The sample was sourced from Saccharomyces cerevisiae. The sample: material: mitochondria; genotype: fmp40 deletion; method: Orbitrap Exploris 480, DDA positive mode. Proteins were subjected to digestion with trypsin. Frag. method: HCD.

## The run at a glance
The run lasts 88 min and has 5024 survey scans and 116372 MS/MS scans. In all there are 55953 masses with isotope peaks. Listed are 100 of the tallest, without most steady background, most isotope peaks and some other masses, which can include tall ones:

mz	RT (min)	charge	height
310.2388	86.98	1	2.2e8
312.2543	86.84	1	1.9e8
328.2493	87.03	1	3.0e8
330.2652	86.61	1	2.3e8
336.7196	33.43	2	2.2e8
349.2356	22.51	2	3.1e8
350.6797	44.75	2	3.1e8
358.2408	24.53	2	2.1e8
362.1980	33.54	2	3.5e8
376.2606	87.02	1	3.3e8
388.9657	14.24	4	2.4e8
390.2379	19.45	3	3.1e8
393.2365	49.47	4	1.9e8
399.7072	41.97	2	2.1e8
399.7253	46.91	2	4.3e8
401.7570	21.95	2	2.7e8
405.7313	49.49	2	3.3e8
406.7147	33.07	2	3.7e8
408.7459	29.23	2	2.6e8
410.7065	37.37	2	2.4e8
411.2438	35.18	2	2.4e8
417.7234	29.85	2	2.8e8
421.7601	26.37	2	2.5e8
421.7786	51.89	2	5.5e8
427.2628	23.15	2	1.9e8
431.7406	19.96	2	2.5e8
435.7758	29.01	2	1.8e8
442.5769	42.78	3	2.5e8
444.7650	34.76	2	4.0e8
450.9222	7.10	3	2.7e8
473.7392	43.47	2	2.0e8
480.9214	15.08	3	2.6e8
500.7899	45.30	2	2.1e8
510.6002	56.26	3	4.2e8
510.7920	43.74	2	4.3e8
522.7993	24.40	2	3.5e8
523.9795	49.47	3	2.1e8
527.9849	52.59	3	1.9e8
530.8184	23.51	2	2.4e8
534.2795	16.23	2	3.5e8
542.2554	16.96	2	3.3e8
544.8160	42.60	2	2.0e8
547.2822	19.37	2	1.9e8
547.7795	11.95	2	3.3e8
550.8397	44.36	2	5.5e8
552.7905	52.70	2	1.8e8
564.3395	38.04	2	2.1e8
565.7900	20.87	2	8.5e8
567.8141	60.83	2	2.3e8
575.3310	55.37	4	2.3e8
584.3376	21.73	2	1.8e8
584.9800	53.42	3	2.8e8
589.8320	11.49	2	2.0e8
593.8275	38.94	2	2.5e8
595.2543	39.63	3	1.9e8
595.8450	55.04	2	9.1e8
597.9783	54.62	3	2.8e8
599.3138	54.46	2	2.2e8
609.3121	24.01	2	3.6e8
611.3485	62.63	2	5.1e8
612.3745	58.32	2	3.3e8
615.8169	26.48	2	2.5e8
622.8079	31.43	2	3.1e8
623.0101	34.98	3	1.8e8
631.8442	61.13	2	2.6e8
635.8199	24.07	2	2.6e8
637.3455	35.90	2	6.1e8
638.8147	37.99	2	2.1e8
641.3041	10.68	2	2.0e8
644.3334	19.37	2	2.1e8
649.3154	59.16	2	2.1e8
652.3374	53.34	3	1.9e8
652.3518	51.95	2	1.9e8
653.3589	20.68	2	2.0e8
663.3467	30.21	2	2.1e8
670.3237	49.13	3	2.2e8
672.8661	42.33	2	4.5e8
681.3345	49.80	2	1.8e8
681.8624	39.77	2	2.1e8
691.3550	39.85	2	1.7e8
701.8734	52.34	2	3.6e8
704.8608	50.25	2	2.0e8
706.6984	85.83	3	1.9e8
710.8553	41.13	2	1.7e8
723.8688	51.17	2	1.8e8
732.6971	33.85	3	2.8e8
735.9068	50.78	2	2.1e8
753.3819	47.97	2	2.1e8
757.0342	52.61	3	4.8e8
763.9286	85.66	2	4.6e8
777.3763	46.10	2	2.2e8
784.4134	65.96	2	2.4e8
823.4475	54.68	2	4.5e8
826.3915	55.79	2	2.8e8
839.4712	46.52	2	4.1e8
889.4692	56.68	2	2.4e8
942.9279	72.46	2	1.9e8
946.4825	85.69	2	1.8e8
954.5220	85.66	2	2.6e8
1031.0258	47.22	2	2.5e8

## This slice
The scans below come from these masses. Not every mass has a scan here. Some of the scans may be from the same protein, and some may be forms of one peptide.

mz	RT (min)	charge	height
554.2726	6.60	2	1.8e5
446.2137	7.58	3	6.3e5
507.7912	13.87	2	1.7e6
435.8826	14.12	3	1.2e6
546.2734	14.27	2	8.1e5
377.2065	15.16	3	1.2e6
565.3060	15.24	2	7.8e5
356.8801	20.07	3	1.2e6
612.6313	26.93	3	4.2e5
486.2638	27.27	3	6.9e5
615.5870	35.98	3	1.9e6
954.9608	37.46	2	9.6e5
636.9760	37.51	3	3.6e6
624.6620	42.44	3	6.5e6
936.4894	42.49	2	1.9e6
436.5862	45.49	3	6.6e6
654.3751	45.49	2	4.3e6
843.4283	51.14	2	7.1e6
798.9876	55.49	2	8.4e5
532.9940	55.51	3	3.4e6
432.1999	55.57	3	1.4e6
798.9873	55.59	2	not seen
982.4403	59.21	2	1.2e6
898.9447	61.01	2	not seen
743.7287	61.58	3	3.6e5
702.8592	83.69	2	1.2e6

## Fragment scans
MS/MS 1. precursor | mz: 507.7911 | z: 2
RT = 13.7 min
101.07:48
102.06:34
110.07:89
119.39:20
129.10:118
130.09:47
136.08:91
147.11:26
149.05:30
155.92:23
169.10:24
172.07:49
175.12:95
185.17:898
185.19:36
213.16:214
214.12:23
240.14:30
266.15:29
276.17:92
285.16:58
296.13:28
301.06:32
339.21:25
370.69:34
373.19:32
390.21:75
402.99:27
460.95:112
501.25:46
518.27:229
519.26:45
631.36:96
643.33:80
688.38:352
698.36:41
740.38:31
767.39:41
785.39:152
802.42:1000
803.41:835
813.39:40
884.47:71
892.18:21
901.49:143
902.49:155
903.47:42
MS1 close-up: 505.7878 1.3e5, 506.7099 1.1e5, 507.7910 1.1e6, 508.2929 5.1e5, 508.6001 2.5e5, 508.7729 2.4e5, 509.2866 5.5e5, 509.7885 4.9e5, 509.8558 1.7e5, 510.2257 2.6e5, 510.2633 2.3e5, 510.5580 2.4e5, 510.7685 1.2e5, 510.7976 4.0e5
Match: IVNGLQNTR
Reliability: 0.99
Source protein: Mitochondrial import inner membrane translocase subunit TIM8 (TIM8, P57744)
What each peak is: 175.12 (y_1), 276.17 (y_2), 390.21 (y_3), 518.27 (y_4), 631.36 (y_5), 688.38 (y_6), 802.42 (y_7), 901.49 (y_8), 213.16 (b_2), 373.19 (y_3-NH3), 501.25 (y_4-NH3), 785.39 (y_7-NH3), 884.47 (y_8-NH3), 185.17 (a_2), 172.07 (int(NG)), 214.12 (int(VN)), 285.16 (int(NGL)), 101.07 (imm Q), 902.49 (y_8 13C)

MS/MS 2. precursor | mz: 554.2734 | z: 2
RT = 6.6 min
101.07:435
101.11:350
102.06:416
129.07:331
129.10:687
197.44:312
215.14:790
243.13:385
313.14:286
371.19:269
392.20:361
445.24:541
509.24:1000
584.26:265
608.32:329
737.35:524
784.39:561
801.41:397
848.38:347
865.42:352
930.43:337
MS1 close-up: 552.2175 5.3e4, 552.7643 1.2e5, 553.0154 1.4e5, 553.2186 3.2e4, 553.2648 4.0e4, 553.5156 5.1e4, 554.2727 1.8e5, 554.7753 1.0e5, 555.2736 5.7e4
Match: IEQEVTNM[+15.9949]K
Reliability: 0.99
Source protein: Protein FMP32, mitochondrial (FMP32, P43557)
What each peak is: 509.24 (y_4), 608.32 (y_5), 737.35 (y_6), 865.42 (y_7), 243.13 (b_2), 371.19 (b_3), 129.10 (y_1-H2O), 445.24 (y_4-CH4SO), 801.41 (y_7-CH4SO), 848.38 (y_7-NH3), 215.14 (a_2), 101.07 (imm Q), 101.11 (imm K), 102.06 (imm E)

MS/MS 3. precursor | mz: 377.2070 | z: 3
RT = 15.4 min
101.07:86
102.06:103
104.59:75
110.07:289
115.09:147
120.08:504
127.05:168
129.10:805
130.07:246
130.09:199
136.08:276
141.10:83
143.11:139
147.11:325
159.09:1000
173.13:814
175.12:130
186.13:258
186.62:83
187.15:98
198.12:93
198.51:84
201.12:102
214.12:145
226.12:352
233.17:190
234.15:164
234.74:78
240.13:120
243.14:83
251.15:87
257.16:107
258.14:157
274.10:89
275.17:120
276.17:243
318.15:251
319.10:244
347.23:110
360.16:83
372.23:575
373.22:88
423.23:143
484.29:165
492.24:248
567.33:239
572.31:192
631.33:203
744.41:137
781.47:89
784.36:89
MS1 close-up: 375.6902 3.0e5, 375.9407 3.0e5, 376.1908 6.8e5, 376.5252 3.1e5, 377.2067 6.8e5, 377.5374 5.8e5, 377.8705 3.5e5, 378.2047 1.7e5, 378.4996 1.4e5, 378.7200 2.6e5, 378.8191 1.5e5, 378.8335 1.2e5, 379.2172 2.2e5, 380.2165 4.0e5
Match: SLKENWPQK
Reliability: 0.98
Source protein: Homocitrate dehydratase, mitochondrial (ACO2, P39533)
What each peak is: 147.11 (y_1), 275.17 (y_2), 372.23 (y_3), 186.62 (y_3(2+)), 201.12 (b_2), 572.31 (b_5), 492.24 (b_8(2+)), 129.10 (y_1-H2O), 130.09 (y_1-NH3), 257.16 (y_2-H2O), 258.14 (y_2-NH3), 784.36 (y_6-NH3), 173.13 (a_2), 101.07 (imm Q), 102.06 (imm E), 159.09 (imm W)

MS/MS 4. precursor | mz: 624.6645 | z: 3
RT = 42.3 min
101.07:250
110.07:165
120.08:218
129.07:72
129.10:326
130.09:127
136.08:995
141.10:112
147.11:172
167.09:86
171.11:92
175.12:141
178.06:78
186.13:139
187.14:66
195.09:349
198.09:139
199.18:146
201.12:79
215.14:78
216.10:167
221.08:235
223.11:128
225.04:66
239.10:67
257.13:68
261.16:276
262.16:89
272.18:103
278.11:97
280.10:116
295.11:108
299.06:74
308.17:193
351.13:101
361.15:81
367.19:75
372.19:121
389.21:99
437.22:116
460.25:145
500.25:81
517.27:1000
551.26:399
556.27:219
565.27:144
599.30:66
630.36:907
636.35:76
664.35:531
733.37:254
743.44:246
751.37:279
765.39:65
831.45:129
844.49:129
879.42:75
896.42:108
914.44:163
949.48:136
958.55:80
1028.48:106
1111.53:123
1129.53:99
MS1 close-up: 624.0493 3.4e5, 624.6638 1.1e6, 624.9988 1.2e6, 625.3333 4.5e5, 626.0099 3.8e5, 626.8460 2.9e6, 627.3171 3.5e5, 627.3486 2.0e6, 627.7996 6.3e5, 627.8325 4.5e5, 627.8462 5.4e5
Match: GHLENISYNTLIGAQNK
Reliability: 0.99
Source protein: Homocitrate dehydratase, mitochondrial (ACO2, P39533)
What each peak is: 147.11 (y_1), 261.16 (y_2), 389.21 (y_3), 460.25 (y_4), 517.27 (y_5), 630.36 (y_6), 743.44 (y_7), 844.49 (y_8), 195.09 (b_2), 308.17 (b_3), 437.22 (b_4), 551.26 (b_5), 664.35 (b_6), 751.37 (b_7), 914.44 (b_8), 1028.48 (b_9), 1129.53 (b_10), 565.27 (b_10(2+)), 129.10 (y_1-H2O), 130.09 (y_1-NH3), 372.19 (y_3-NH3), 500.25 (y_5-NH3), 733.37 (b_7-H2O), 367.19 (b_7-H2O(2+)), 896.42 (b_8-H2O), 1111.53 (b_10-H2O), 556.27 (b_10-H2O(2+)), 167.09 (a_2), 636.35 (a_6), 129.07 (int(GA)), 171.11 (int(IG)), 187.14 (int(TL-CO)), 198.09 (int(NT-H2O)), 201.12 (int(IS)), 215.14 (int(TL)), 216.10 (int(NT)), 257.13 (int(GAQ)), 278.11 (int(YN)), 101.07 (imm Q), 110.07 (imm H), 136.08 (imm Y)

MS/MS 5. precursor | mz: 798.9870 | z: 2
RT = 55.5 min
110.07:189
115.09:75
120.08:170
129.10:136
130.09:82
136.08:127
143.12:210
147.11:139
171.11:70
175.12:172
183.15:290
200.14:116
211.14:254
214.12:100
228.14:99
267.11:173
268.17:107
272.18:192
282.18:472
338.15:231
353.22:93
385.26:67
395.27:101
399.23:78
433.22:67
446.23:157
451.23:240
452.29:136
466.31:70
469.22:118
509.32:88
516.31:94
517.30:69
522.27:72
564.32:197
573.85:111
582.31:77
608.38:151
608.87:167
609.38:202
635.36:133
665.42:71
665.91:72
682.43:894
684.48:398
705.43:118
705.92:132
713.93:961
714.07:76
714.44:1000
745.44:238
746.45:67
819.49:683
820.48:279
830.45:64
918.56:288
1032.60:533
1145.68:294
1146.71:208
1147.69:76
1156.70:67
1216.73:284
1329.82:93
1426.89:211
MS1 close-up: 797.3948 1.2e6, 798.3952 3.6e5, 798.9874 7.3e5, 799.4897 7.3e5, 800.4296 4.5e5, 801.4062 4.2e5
Match: AVPLALNVHPSLLPR
Reliability: 0.99
Source protein: Methionyl-tRNA formyltransferase, mitochondrial (FMT1, P32785)
What each peak is: 175.12 (y_1), 272.18 (y_2), 385.26 (y_3), 682.43 (y_6), 819.49 (y_7), 918.56 (y_8), 1032.60 (y_9), 1145.68 (y_10), 1216.73 (y_11), 608.87 (y_11(2+)), 1329.82 (y_12), 665.42 (y_12(2+)), 1426.89 (y_13), 713.93 (y_13(2+)), 171.11 (b_2), 268.17 (b_3), 452.29 (b_5), 705.43 (y_13-NH3(2+)), 143.12 (a_2), 183.15 (int(PL-CO)), 200.14 (int(LN-CO)), 211.14 (int(PL)), 214.12 (int(NV)), 228.14 (int(LN)), 282.18 (int(PLA)), 395.27 (int(PLAL)), 509.32 (int(PLALN)), 608.38 (int(PLALNV)), 110.07 (imm H), 714.44 (y_13(2+) 13C)

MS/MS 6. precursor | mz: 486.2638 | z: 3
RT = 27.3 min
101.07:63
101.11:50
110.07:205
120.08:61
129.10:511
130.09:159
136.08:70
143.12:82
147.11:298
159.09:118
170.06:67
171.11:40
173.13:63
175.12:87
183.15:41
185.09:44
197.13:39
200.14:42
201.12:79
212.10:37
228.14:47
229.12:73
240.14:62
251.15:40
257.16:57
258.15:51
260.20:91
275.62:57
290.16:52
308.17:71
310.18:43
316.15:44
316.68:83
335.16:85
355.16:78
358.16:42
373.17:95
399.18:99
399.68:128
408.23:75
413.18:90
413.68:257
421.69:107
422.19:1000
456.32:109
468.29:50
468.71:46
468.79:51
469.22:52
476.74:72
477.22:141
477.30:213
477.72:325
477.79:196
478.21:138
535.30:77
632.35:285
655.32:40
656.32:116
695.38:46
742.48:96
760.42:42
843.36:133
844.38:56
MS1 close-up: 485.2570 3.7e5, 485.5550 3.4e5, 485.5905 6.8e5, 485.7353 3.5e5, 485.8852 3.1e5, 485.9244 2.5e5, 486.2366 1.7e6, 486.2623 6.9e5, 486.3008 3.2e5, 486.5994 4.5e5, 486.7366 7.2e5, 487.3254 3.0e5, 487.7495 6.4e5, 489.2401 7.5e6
Match: GLHLEM[+15.9949]KPFNVR
Reliability: 0.90
Source protein: NADPH-dependent 1-acyldihydroxyacetone phosphate reductase (AYR1, P40471)
What each peak is: 175.12 (y_1), 535.30 (y_4), 632.35 (y_5), 316.68 (y_5(2+)), 171.11 (b_2), 308.17 (b_3), 257.16 (y_2-NH3), 290.16 (b_3-H2O), 143.12 (a_2), 101.11 (imm K), 110.07 (imm H), 120.08 (imm F)

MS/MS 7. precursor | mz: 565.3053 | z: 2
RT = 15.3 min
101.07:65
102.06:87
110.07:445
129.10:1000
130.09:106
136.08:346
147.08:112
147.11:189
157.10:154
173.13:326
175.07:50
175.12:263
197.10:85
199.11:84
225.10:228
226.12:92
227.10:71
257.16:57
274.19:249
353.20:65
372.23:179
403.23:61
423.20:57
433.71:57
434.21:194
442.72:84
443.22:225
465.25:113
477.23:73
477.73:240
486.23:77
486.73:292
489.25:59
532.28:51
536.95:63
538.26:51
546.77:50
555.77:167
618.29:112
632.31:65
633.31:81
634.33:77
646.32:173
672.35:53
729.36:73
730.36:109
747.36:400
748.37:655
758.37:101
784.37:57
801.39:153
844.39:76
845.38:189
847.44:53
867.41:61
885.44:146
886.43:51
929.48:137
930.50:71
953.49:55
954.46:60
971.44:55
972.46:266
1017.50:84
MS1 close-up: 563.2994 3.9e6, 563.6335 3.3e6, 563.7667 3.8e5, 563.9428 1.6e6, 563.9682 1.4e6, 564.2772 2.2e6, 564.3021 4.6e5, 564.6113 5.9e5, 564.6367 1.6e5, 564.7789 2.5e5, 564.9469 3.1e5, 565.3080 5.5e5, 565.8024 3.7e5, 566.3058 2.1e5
Match: SLKENWPQK
Reliability: 0.90
Source protein: Homocitrate dehydratase, mitochondrial (ACO2, P39533)
What each peak is: 147.11 (y_1), 372.23 (y_3), 672.35 (y_5), 801.39 (y_6), 929.48 (y_7), 465.25 (y_7(2+)), 758.37 (b_6), 129.10 (y_1-H2O), 130.09 (y_1-NH3), 257.16 (y_2-H2O), 784.37 (y_6-NH3), 173.13 (a_2), 101.07 (imm Q), 102.06 (imm E)

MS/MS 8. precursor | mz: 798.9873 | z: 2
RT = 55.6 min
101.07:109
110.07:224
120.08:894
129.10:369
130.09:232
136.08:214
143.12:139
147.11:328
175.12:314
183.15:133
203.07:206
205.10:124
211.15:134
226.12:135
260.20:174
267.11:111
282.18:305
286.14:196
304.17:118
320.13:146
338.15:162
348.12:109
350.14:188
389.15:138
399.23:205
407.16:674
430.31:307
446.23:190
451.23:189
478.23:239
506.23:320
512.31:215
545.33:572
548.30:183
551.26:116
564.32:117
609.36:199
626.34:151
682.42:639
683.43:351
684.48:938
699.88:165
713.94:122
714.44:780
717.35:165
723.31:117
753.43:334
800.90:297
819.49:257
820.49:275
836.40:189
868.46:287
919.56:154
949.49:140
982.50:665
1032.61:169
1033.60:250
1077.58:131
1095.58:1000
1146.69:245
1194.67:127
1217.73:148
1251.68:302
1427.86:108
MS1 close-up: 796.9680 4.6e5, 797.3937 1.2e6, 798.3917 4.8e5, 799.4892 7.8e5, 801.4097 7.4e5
Same precursor as scan 5 and at about the same time. The peaks in common include that scan's y_1, y_7, y_9 and y_13(2+).
Match: AVPLALNVHPSLLPR
Reliability: 0.75
Source protein: Methionyl-tRNA formyltransferase, mitochondrial (FMT1, P32785), if the peptide is right
What each peak is: 175.12 (y_1), 819.49 (y_7), 1032.61 (y_9), 713.94 (y_13(2+)), 143.12 (a_2), 110.07 (imm H)

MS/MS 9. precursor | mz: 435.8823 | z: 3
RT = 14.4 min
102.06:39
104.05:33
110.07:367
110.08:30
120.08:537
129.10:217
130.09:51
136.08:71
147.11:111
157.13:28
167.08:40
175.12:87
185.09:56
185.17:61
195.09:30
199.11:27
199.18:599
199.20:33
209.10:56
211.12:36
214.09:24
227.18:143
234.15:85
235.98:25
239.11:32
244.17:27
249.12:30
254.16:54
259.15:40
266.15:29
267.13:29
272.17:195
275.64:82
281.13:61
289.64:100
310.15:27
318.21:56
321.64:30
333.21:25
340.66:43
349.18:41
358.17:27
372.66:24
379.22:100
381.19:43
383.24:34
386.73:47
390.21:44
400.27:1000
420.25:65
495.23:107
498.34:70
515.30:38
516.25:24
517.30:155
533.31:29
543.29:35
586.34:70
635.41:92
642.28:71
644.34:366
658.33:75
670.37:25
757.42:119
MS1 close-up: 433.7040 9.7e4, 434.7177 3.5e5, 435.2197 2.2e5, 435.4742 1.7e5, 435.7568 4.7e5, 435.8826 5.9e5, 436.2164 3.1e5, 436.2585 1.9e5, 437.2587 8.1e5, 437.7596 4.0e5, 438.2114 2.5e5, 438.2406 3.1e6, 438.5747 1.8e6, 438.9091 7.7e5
Match: ATHANM[+15.9949]FPSVSK
Reliability: 0.99
Source protein: Homocitrate dehydratase, mitochondrial (ACO2, P39533)
What each peak is: 147.11 (y_1), 234.15 (y_2), 333.21 (y_3), 420.25 (y_4), 517.30 (y_5), 259.15 (y_5(2+)), 310.15 (b_3), 381.19 (b_4), 495.23 (b_5), 642.28 (b_6), 321.64 (b_6(2+)), 129.10 (y_1-H2O), 130.09 (y_1-NH3), 239.11 (b_5-H2O(2+)), 104.05 (imm M), 110.07 (imm H), 120.08 (imm F)

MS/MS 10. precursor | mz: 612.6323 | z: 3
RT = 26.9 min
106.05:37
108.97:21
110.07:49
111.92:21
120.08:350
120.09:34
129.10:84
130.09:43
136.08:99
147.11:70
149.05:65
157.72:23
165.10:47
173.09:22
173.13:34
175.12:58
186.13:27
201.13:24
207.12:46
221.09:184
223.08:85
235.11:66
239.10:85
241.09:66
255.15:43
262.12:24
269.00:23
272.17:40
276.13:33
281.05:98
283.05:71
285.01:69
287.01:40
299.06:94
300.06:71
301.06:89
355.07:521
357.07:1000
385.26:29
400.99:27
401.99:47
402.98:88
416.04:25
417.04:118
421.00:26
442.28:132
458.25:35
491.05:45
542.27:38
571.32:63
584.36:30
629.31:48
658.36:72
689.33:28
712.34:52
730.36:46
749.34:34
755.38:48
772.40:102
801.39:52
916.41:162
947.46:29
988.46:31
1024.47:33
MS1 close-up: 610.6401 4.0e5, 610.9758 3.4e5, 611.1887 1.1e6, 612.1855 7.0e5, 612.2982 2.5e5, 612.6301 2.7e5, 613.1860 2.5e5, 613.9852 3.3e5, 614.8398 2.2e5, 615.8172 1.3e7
Match: GRVNDSTADFNSEGLPR via the M+1 peak
Reliability: 0.99
Source protein: Methionyl-tRNA formyltransferase, mitochondrial (FMT1, P32785)
What each peak is: 175.12 (y_1), 272.17 (y_2), 385.26 (y_3), 442.28 (y_4), 571.32 (y_5), 658.36 (y_6), 772.40 (y_7), 542.27 (b_5), 629.31 (b_6), 730.36 (b_7), 801.39 (b_8), 916.41 (b_9), 255.15 (y_2-NH3), 755.38 (y_7-NH3), 712.34 (b_7-H2O), 120.08 (imm F)

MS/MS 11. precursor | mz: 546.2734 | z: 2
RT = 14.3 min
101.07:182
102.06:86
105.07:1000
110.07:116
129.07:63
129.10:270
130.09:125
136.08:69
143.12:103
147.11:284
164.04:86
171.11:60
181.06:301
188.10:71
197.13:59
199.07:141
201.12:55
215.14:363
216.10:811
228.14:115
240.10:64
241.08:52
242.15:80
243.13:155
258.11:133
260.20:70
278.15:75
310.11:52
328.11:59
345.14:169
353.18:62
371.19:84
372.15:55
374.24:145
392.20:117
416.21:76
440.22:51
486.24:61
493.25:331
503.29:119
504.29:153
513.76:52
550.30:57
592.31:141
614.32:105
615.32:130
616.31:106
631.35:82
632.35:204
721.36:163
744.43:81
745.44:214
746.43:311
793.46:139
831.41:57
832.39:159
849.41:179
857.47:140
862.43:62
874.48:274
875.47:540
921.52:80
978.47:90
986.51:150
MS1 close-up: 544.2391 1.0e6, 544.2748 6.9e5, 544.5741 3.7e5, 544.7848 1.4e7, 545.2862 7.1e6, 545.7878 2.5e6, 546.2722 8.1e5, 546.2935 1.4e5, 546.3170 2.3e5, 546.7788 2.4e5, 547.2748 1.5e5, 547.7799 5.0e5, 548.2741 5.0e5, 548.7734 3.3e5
Relative to scan 2, the neutral mass is about 16.00 Da lighter. The peaks in common include that scan's b_2 and b_3. Shifted by that mass: that scan's y_4 to 493.25, y_5 to 592.31, y_6 to 721.36, y_7 to 849.41.
Match: IEQEVTNMK
Reliability: 0.90
Source protein: Protein FMP32, mitochondrial (FMP32, P43557)
What each peak is: 147.11 (y_1), 278.15 (y_2), 392.20 (y_3), 493.25 (y_4), 592.31 (y_5), 721.36 (y_6), 849.41 (y_7), 978.47 (y_8), 243.13 (b_2), 371.19 (b_3), 129.10 (y_1-H2O), 130.09 (y_1-NH3), 831.41 (y_7-H2O), 832.39 (y_7-NH3), 416.21 (y_7-H2O(2+)), 353.18 (b_3-H2O), 215.14 (a_2), 101.07 (imm Q), 102.06 (imm E)
Another precursor seems to contribute: SQELQENIK/2 at m/z 544.78, with 216.10 (b_2), 260.20 (y_2), 345.14 (b_3), 374.24 (y_3), 503.29 (y_4), 631.35 (y_5)

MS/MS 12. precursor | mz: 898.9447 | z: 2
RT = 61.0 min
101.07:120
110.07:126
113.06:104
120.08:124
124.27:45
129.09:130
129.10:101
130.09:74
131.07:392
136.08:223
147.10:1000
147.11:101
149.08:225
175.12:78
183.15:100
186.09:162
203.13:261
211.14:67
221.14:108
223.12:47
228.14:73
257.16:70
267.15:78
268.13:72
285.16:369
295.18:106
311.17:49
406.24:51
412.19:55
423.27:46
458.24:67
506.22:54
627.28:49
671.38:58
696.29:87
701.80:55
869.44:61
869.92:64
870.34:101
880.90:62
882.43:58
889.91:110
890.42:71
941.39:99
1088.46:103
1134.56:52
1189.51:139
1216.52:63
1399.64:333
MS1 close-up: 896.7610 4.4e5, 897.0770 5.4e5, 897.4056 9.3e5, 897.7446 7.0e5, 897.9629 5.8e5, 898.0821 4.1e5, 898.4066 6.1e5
Match: QGVLPLTFANESDYDK
Reliability: 0.99
Source protein: Homocitrate dehydratase, mitochondrial (ACO2, P39533)
What each peak is: 147.11 (y_1), 870.34 (y_7), 941.39 (y_8), 1088.46 (y_9), 1189.51 (y_10), 1399.64 (y_12), 186.09 (b_2), 285.16 (b_3), 129.10 (y_1-H2O), 130.09 (y_1-NH3), 267.15 (b_3-H2O), 268.13 (b_3-NH3), 101.07 (a_1), 257.16 (a_3), 890.42 (precursor-NH3(2+)), 120.08 (imm F), 136.08 (imm Y)

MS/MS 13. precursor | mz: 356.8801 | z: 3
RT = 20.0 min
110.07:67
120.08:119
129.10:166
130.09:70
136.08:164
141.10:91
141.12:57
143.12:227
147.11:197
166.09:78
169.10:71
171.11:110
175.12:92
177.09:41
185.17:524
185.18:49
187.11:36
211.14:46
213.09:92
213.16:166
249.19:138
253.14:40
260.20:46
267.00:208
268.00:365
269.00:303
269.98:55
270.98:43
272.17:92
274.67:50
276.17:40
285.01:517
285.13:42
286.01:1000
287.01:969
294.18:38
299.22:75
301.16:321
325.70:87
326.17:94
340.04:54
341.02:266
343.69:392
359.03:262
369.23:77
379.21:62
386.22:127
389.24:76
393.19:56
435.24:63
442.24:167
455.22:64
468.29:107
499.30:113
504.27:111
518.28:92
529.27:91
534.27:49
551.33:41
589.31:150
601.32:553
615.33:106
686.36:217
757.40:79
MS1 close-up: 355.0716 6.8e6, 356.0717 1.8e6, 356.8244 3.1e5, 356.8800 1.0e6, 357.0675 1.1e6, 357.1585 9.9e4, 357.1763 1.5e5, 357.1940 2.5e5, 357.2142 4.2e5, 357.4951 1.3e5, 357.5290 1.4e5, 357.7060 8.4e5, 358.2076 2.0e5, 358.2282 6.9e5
Match: VIVAPASHFK
Reliability: 0.99
Source protein: Protein FMP23, mitochondrial (FMP23, P38231)
What each peak is: 147.11 (y_1), 294.18 (y_2), 518.28 (y_4), 589.31 (y_5), 686.36 (y_6), 343.69 (y_6(2+)), 757.40 (y_7), 379.21 (y_7(2+)), 213.16 (b_2), 129.10 (y_1-H2O), 130.09 (y_1-NH3), 185.17 (a_2), 110.07 (imm H), 120.08 (imm F)

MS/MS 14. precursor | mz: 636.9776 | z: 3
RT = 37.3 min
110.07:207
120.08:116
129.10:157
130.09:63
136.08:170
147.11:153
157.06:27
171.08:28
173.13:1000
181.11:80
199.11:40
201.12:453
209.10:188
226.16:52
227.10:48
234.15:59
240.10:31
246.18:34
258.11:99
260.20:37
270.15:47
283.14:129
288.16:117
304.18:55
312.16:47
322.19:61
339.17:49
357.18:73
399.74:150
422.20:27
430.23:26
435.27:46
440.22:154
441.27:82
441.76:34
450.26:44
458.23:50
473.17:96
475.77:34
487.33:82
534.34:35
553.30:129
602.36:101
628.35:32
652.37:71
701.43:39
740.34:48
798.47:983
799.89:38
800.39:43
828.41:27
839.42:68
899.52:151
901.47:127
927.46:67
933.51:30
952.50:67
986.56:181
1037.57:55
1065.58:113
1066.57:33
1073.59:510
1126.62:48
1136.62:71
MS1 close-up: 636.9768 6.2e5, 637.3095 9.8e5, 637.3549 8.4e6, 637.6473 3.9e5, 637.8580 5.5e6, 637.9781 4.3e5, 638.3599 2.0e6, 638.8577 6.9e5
Match: FYPEMDPKPDSNVEIK
Reliability: 0.90
Source protein: Homocitrate dehydratase, mitochondrial (ACO2, P39533)
What each peak is: 147.11 (y_1), 260.20 (y_2), 602.36 (y_5), 901.47 (y_8), 1126.62 (y_10), 799.89 (y_14(2+)), 129.10 (y_1-H2O), 130.09 (y_1-NH3), 283.14 (a_2), 120.08 (imm F), 136.08 (imm Y), 800.39 (y_14(2+) 13C)
Another precursor seems to contribute: HALIVYDDLSK/2 at m/z 637.35, with 209.10 (b_2), 234.15 (y_2), 322.19 (b_3), 435.27 (b_4), 534.34 (b_5), 839.42 (y_7), 927.46 (b_8), 952.50 (y_8), 1065.58 (y_9), 1136.62 (y_10)

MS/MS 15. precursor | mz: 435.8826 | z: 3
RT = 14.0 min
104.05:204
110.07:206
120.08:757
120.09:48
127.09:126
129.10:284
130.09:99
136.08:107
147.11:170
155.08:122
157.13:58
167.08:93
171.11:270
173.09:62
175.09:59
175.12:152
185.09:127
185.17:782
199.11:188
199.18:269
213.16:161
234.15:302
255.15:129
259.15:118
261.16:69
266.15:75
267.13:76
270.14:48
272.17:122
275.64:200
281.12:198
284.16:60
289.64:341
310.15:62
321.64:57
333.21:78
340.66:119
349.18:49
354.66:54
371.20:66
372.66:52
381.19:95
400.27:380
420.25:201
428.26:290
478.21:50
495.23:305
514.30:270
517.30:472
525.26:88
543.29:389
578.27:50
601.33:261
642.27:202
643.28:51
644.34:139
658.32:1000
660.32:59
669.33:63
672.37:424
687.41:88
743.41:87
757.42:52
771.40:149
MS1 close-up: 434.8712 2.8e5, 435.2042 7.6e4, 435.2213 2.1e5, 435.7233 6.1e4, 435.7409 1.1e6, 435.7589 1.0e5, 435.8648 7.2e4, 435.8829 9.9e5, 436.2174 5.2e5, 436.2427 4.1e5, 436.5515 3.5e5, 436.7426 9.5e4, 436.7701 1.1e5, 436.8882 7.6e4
Same precursor as scan 9 and at about the same time. The peaks in common include scan 9's b_6, b_6(2+), y_1, y_2, y_3, y_4, y_5 and y_5(2+).
Match: ATHANM[+15.9949]FPSVSK
Reliability: 0.99
Source protein: Homocitrate dehydratase, mitochondrial (ACO2, P39533)
What each peak is: 147.11 (y_1), 234.15 (y_2), 333.21 (y_3), 420.25 (y_4), 517.30 (y_5), 259.15 (y_5(2+)), 173.09 (b_2), 310.15 (b_3), 381.19 (b_4), 495.23 (b_5), 642.27 (b_6), 321.64 (b_6(2+)), 129.10 (y_1-H2O), 130.09 (y_1-NH3), 155.08 (b_2-H2O), 478.21 (b_5-NH3), 578.27 (b_6-CH4SO), 266.15 (int(PSV-H2O)), 284.16 (int(PSV)), 371.20 (int(PSVS)), 104.05 (imm M), 110.07 (imm H), 120.08 (imm F)

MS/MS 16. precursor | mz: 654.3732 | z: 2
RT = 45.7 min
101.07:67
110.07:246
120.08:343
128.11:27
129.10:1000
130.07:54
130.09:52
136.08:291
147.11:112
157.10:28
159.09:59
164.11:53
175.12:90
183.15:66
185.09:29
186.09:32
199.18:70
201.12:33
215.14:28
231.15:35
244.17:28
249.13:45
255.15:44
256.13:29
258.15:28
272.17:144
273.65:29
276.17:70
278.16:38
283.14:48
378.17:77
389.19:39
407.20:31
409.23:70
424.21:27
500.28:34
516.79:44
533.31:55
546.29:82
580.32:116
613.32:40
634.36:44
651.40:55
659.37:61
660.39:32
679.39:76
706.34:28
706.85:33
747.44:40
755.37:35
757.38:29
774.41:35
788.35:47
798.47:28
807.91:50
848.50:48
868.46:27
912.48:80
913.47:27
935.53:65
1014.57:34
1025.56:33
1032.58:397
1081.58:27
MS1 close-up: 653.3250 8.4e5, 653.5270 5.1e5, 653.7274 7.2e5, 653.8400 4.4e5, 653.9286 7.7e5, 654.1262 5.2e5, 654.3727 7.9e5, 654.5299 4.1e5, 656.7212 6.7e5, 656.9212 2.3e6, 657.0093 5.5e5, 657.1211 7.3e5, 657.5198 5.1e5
Match: FKPSTLTWSIK
Reliability: 0.99
Source protein: Respiratory supercomplex factor 2, mitochondrial (RCF2, P53721)
What each peak is: 147.11 (y_1), 533.31 (y_4), 634.36 (y_5), 747.44 (y_6), 848.50 (y_7), 935.53 (y_8), 1032.58 (y_9), 516.79 (y_9(2+)), 276.17 (b_2), 129.10 (y_1-H2O), 130.09 (y_1-NH3), 1014.57 (y_9-H2O), 120.08 (imm F), 159.09 (imm W)

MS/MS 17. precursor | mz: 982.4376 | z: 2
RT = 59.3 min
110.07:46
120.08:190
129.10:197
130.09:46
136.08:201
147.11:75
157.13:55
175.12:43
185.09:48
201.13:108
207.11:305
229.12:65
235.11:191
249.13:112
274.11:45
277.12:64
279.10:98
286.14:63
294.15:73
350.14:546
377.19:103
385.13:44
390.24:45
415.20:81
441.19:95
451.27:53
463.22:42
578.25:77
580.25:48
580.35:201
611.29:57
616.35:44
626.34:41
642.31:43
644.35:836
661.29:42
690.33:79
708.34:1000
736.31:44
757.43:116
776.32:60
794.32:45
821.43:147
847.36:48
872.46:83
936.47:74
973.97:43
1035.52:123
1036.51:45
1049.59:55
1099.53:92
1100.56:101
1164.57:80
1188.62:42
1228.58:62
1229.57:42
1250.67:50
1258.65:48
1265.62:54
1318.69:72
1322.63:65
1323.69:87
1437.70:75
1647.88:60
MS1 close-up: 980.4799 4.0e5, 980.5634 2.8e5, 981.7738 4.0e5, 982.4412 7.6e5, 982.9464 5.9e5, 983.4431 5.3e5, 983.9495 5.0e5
Match: AYDLDGTEYDIPGLM[+15.9949]M[+15.9949]K
Reliability: 0.99
Source protein: Homocitrate dehydratase, mitochondrial (ACO2, P39533)
What each peak is: 147.11 (y_1), 294.15 (y_2), 441.19 (y_3), 611.29 (y_5), 708.34 (y_6), 821.43 (y_7), 936.47 (y_8), 1099.53 (y_9), 1228.58 (y_10), 235.11 (b_2), 350.14 (b_3), 463.22 (b_4), 578.25 (b_5), 736.31 (b_7), 129.10 (y_1-H2O), 130.09 (y_1-NH3), 277.12 (y_2-NH3), 377.19 (y_3-CH4SO), 644.35 (y_6-CH4SO), 757.43 (y_7-CH4SO), 872.46 (y_8-CH4SO), 1035.52 (y_9-CH4SO), 1164.57 (y_10-CH4SO), 1265.62 (y_11-CH4SO), 1322.63 (y_12-CH4SO), 847.36 (b_8-H2O), 207.11 (a_2), 201.13 (int(DL-CO)), 229.12 (int(DL)), 274.11 (int(DGT)), 279.10 (int(YD)), 286.14 (int(LDG)), 415.20 (int(PGLM[+15.9949])), 136.08 (imm Y)

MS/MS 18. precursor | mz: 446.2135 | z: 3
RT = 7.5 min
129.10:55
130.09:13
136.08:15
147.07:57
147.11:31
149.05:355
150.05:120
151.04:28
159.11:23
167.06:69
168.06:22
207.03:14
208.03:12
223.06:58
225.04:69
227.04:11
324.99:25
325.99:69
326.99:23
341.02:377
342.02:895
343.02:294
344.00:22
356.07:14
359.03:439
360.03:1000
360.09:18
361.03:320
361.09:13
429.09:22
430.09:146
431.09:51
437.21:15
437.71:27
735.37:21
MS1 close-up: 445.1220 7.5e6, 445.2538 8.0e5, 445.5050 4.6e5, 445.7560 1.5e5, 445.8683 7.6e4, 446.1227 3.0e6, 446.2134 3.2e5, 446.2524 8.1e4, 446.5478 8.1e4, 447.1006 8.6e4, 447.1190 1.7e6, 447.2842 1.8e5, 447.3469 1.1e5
Match: DNKPM[+15.9949]PADAYAK
Reliability: 0.60
Source protein: NADPH-dependent 1-acyldihydroxyacetone phosphate reductase (AYR1, P40471), if the peptide is right
What each peak is: 147.11 (y_1), 735.37 (y_7), 129.10 (y_1-H2O), 130.09 (y_1-NH3), 437.21 (b_4-H2O), 136.08 (imm Y)

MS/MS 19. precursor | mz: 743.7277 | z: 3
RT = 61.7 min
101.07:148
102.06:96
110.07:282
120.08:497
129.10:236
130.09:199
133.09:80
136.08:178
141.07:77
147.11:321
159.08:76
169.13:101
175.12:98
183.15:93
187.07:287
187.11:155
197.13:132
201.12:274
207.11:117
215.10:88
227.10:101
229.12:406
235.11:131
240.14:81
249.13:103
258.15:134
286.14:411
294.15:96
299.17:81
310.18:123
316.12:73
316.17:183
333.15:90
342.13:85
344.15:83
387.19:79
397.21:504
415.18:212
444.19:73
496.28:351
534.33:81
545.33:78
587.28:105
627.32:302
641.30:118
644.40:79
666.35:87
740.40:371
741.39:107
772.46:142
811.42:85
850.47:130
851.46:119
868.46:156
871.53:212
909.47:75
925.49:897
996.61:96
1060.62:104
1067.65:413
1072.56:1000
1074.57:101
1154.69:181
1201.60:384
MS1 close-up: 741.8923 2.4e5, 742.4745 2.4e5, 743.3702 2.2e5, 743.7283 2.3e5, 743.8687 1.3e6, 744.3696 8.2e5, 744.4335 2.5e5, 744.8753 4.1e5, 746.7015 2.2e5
Match: FDHGAIVAQTEPLAIATM[+15.9949]LSK
Reliability: 0.90
Source protein: Methionyl-tRNA formyltransferase, mitochondrial (FMT1, P32785)
What each peak is: 147.11 (y_1), 666.35 (y_6), 850.47 (y_8), 1060.62 (y_10), 851.46 (y_16(2+)), 641.30 (b_6), 811.42 (b_8), 868.46 (b_17(2+)), 129.10 (y_1-H2O), 130.09 (y_1-NH3), 996.61 (y_10-CH4SO), 397.21 (b_8-H2O(2+)), 235.11 (a_2), 101.07 (imm Q), 102.06 (imm E), 110.07 (imm H), 120.08 (imm F)
Another precursor seems to contribute: ADVEFGQLMVSYK/2 at m/z 743.87, with 187.07 (b_2), 286.14 (b_3), 310.18 (y_2), 415.18 (b_4), 496.28 (y_4), 627.32 (y_5), 740.40 (y_6), 925.49 (y_8), 1072.56 (y_9), 1201.60 (y_10)

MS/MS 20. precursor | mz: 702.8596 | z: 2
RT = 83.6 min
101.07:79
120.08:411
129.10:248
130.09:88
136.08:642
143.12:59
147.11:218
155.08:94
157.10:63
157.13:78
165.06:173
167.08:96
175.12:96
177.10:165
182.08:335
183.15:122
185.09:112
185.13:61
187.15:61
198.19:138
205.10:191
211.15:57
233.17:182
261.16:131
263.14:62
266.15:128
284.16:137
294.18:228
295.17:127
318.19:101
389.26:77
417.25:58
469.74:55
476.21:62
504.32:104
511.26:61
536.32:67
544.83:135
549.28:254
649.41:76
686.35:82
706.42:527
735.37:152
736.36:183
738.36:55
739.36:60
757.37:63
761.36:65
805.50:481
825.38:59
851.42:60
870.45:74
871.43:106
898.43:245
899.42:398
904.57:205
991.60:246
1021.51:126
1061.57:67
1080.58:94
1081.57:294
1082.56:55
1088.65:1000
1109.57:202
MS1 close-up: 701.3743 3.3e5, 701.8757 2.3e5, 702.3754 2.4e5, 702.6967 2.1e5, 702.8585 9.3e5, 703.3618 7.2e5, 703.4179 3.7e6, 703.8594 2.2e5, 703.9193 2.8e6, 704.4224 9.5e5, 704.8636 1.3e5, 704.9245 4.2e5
Match: unassigned
Seems to contain ions of: GFLPSVVGIVVYR/2 at m/z 703.42, with 175.12 (y_1), 205.10 (b_2), 536.32 (y_4), 649.41 (y_5), 706.42 (y_6), 805.50 (y_7), 991.60 (y_9), 1088.65 (y_10)

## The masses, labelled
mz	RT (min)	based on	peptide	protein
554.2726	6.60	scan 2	IEQEVTNM[+15.9949]K	FMP32
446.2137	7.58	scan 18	DNKPM[+15.9949]PADAYAK (uncertain)	AYR1, if the peptide is right
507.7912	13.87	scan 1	IVNGLQNTR	TIM8
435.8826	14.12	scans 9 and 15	ATHANM[+15.9949]FPSVSK	ACO2
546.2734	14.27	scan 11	IEQEVTNMK	FMP32
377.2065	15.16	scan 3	SLKENWPQK	ACO2
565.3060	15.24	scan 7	SLKENWPQK	ACO2
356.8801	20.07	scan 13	VIVAPASHFK	FMP23
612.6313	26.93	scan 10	GRVNDSTADFNSEGLPR via the M+1 peak	FMT1
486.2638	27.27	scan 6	GLHLEM[+15.9949]KPFNVR	AYR1
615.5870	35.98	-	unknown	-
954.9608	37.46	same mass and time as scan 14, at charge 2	FYPEMDPKPDSNVEIK	ACO2
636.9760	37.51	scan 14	FYPEMDPKPDSNVEIK	ACO2
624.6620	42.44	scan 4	GHLENISYNTLIGAQNK	ACO2
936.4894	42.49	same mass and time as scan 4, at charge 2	GHLENISYNTLIGAQNK	ACO2
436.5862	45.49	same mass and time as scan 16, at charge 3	FKPSTLTWSIK	RCF2
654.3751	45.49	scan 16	FKPSTLTWSIK	RCF2
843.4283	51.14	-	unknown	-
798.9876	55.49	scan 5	AVPLALNVHPSLLPR	FMT1
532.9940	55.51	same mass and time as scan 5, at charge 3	AVPLALNVHPSLLPR	FMT1
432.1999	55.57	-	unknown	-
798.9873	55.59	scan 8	AVPLALNVHPSLLPR (uncertain)	FMT1, if the peptide is right
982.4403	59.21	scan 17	AYDLDGTEYDIPGLM[+15.9949]M[+15.9949]K	ACO2
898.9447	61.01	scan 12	QGVLPLTFANESDYDK	ACO2
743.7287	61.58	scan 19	FDHGAIVAQTEPLAIATM[+15.9949]LSK	FMT1
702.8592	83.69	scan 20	unknown	-

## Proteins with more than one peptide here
- Scans 3, 4, 7, 9, 12, 14, 15 and 17: 6 peptides of Homocitrate dehydratase, mitochondrial (ACO2, P39533). These scans cover residues 15-26, 368-376, 546-561, 611-627, 635-651 and 704-719 of its 789 residues.
- Scans 5, 10 and 19: 3 peptides of Methionyl-tRNA formyltransferase, mitochondrial (FMT1, P32785). These scans cover residues 149-163 and 193-230 of its 401 residues. Scan 8 may belong here too.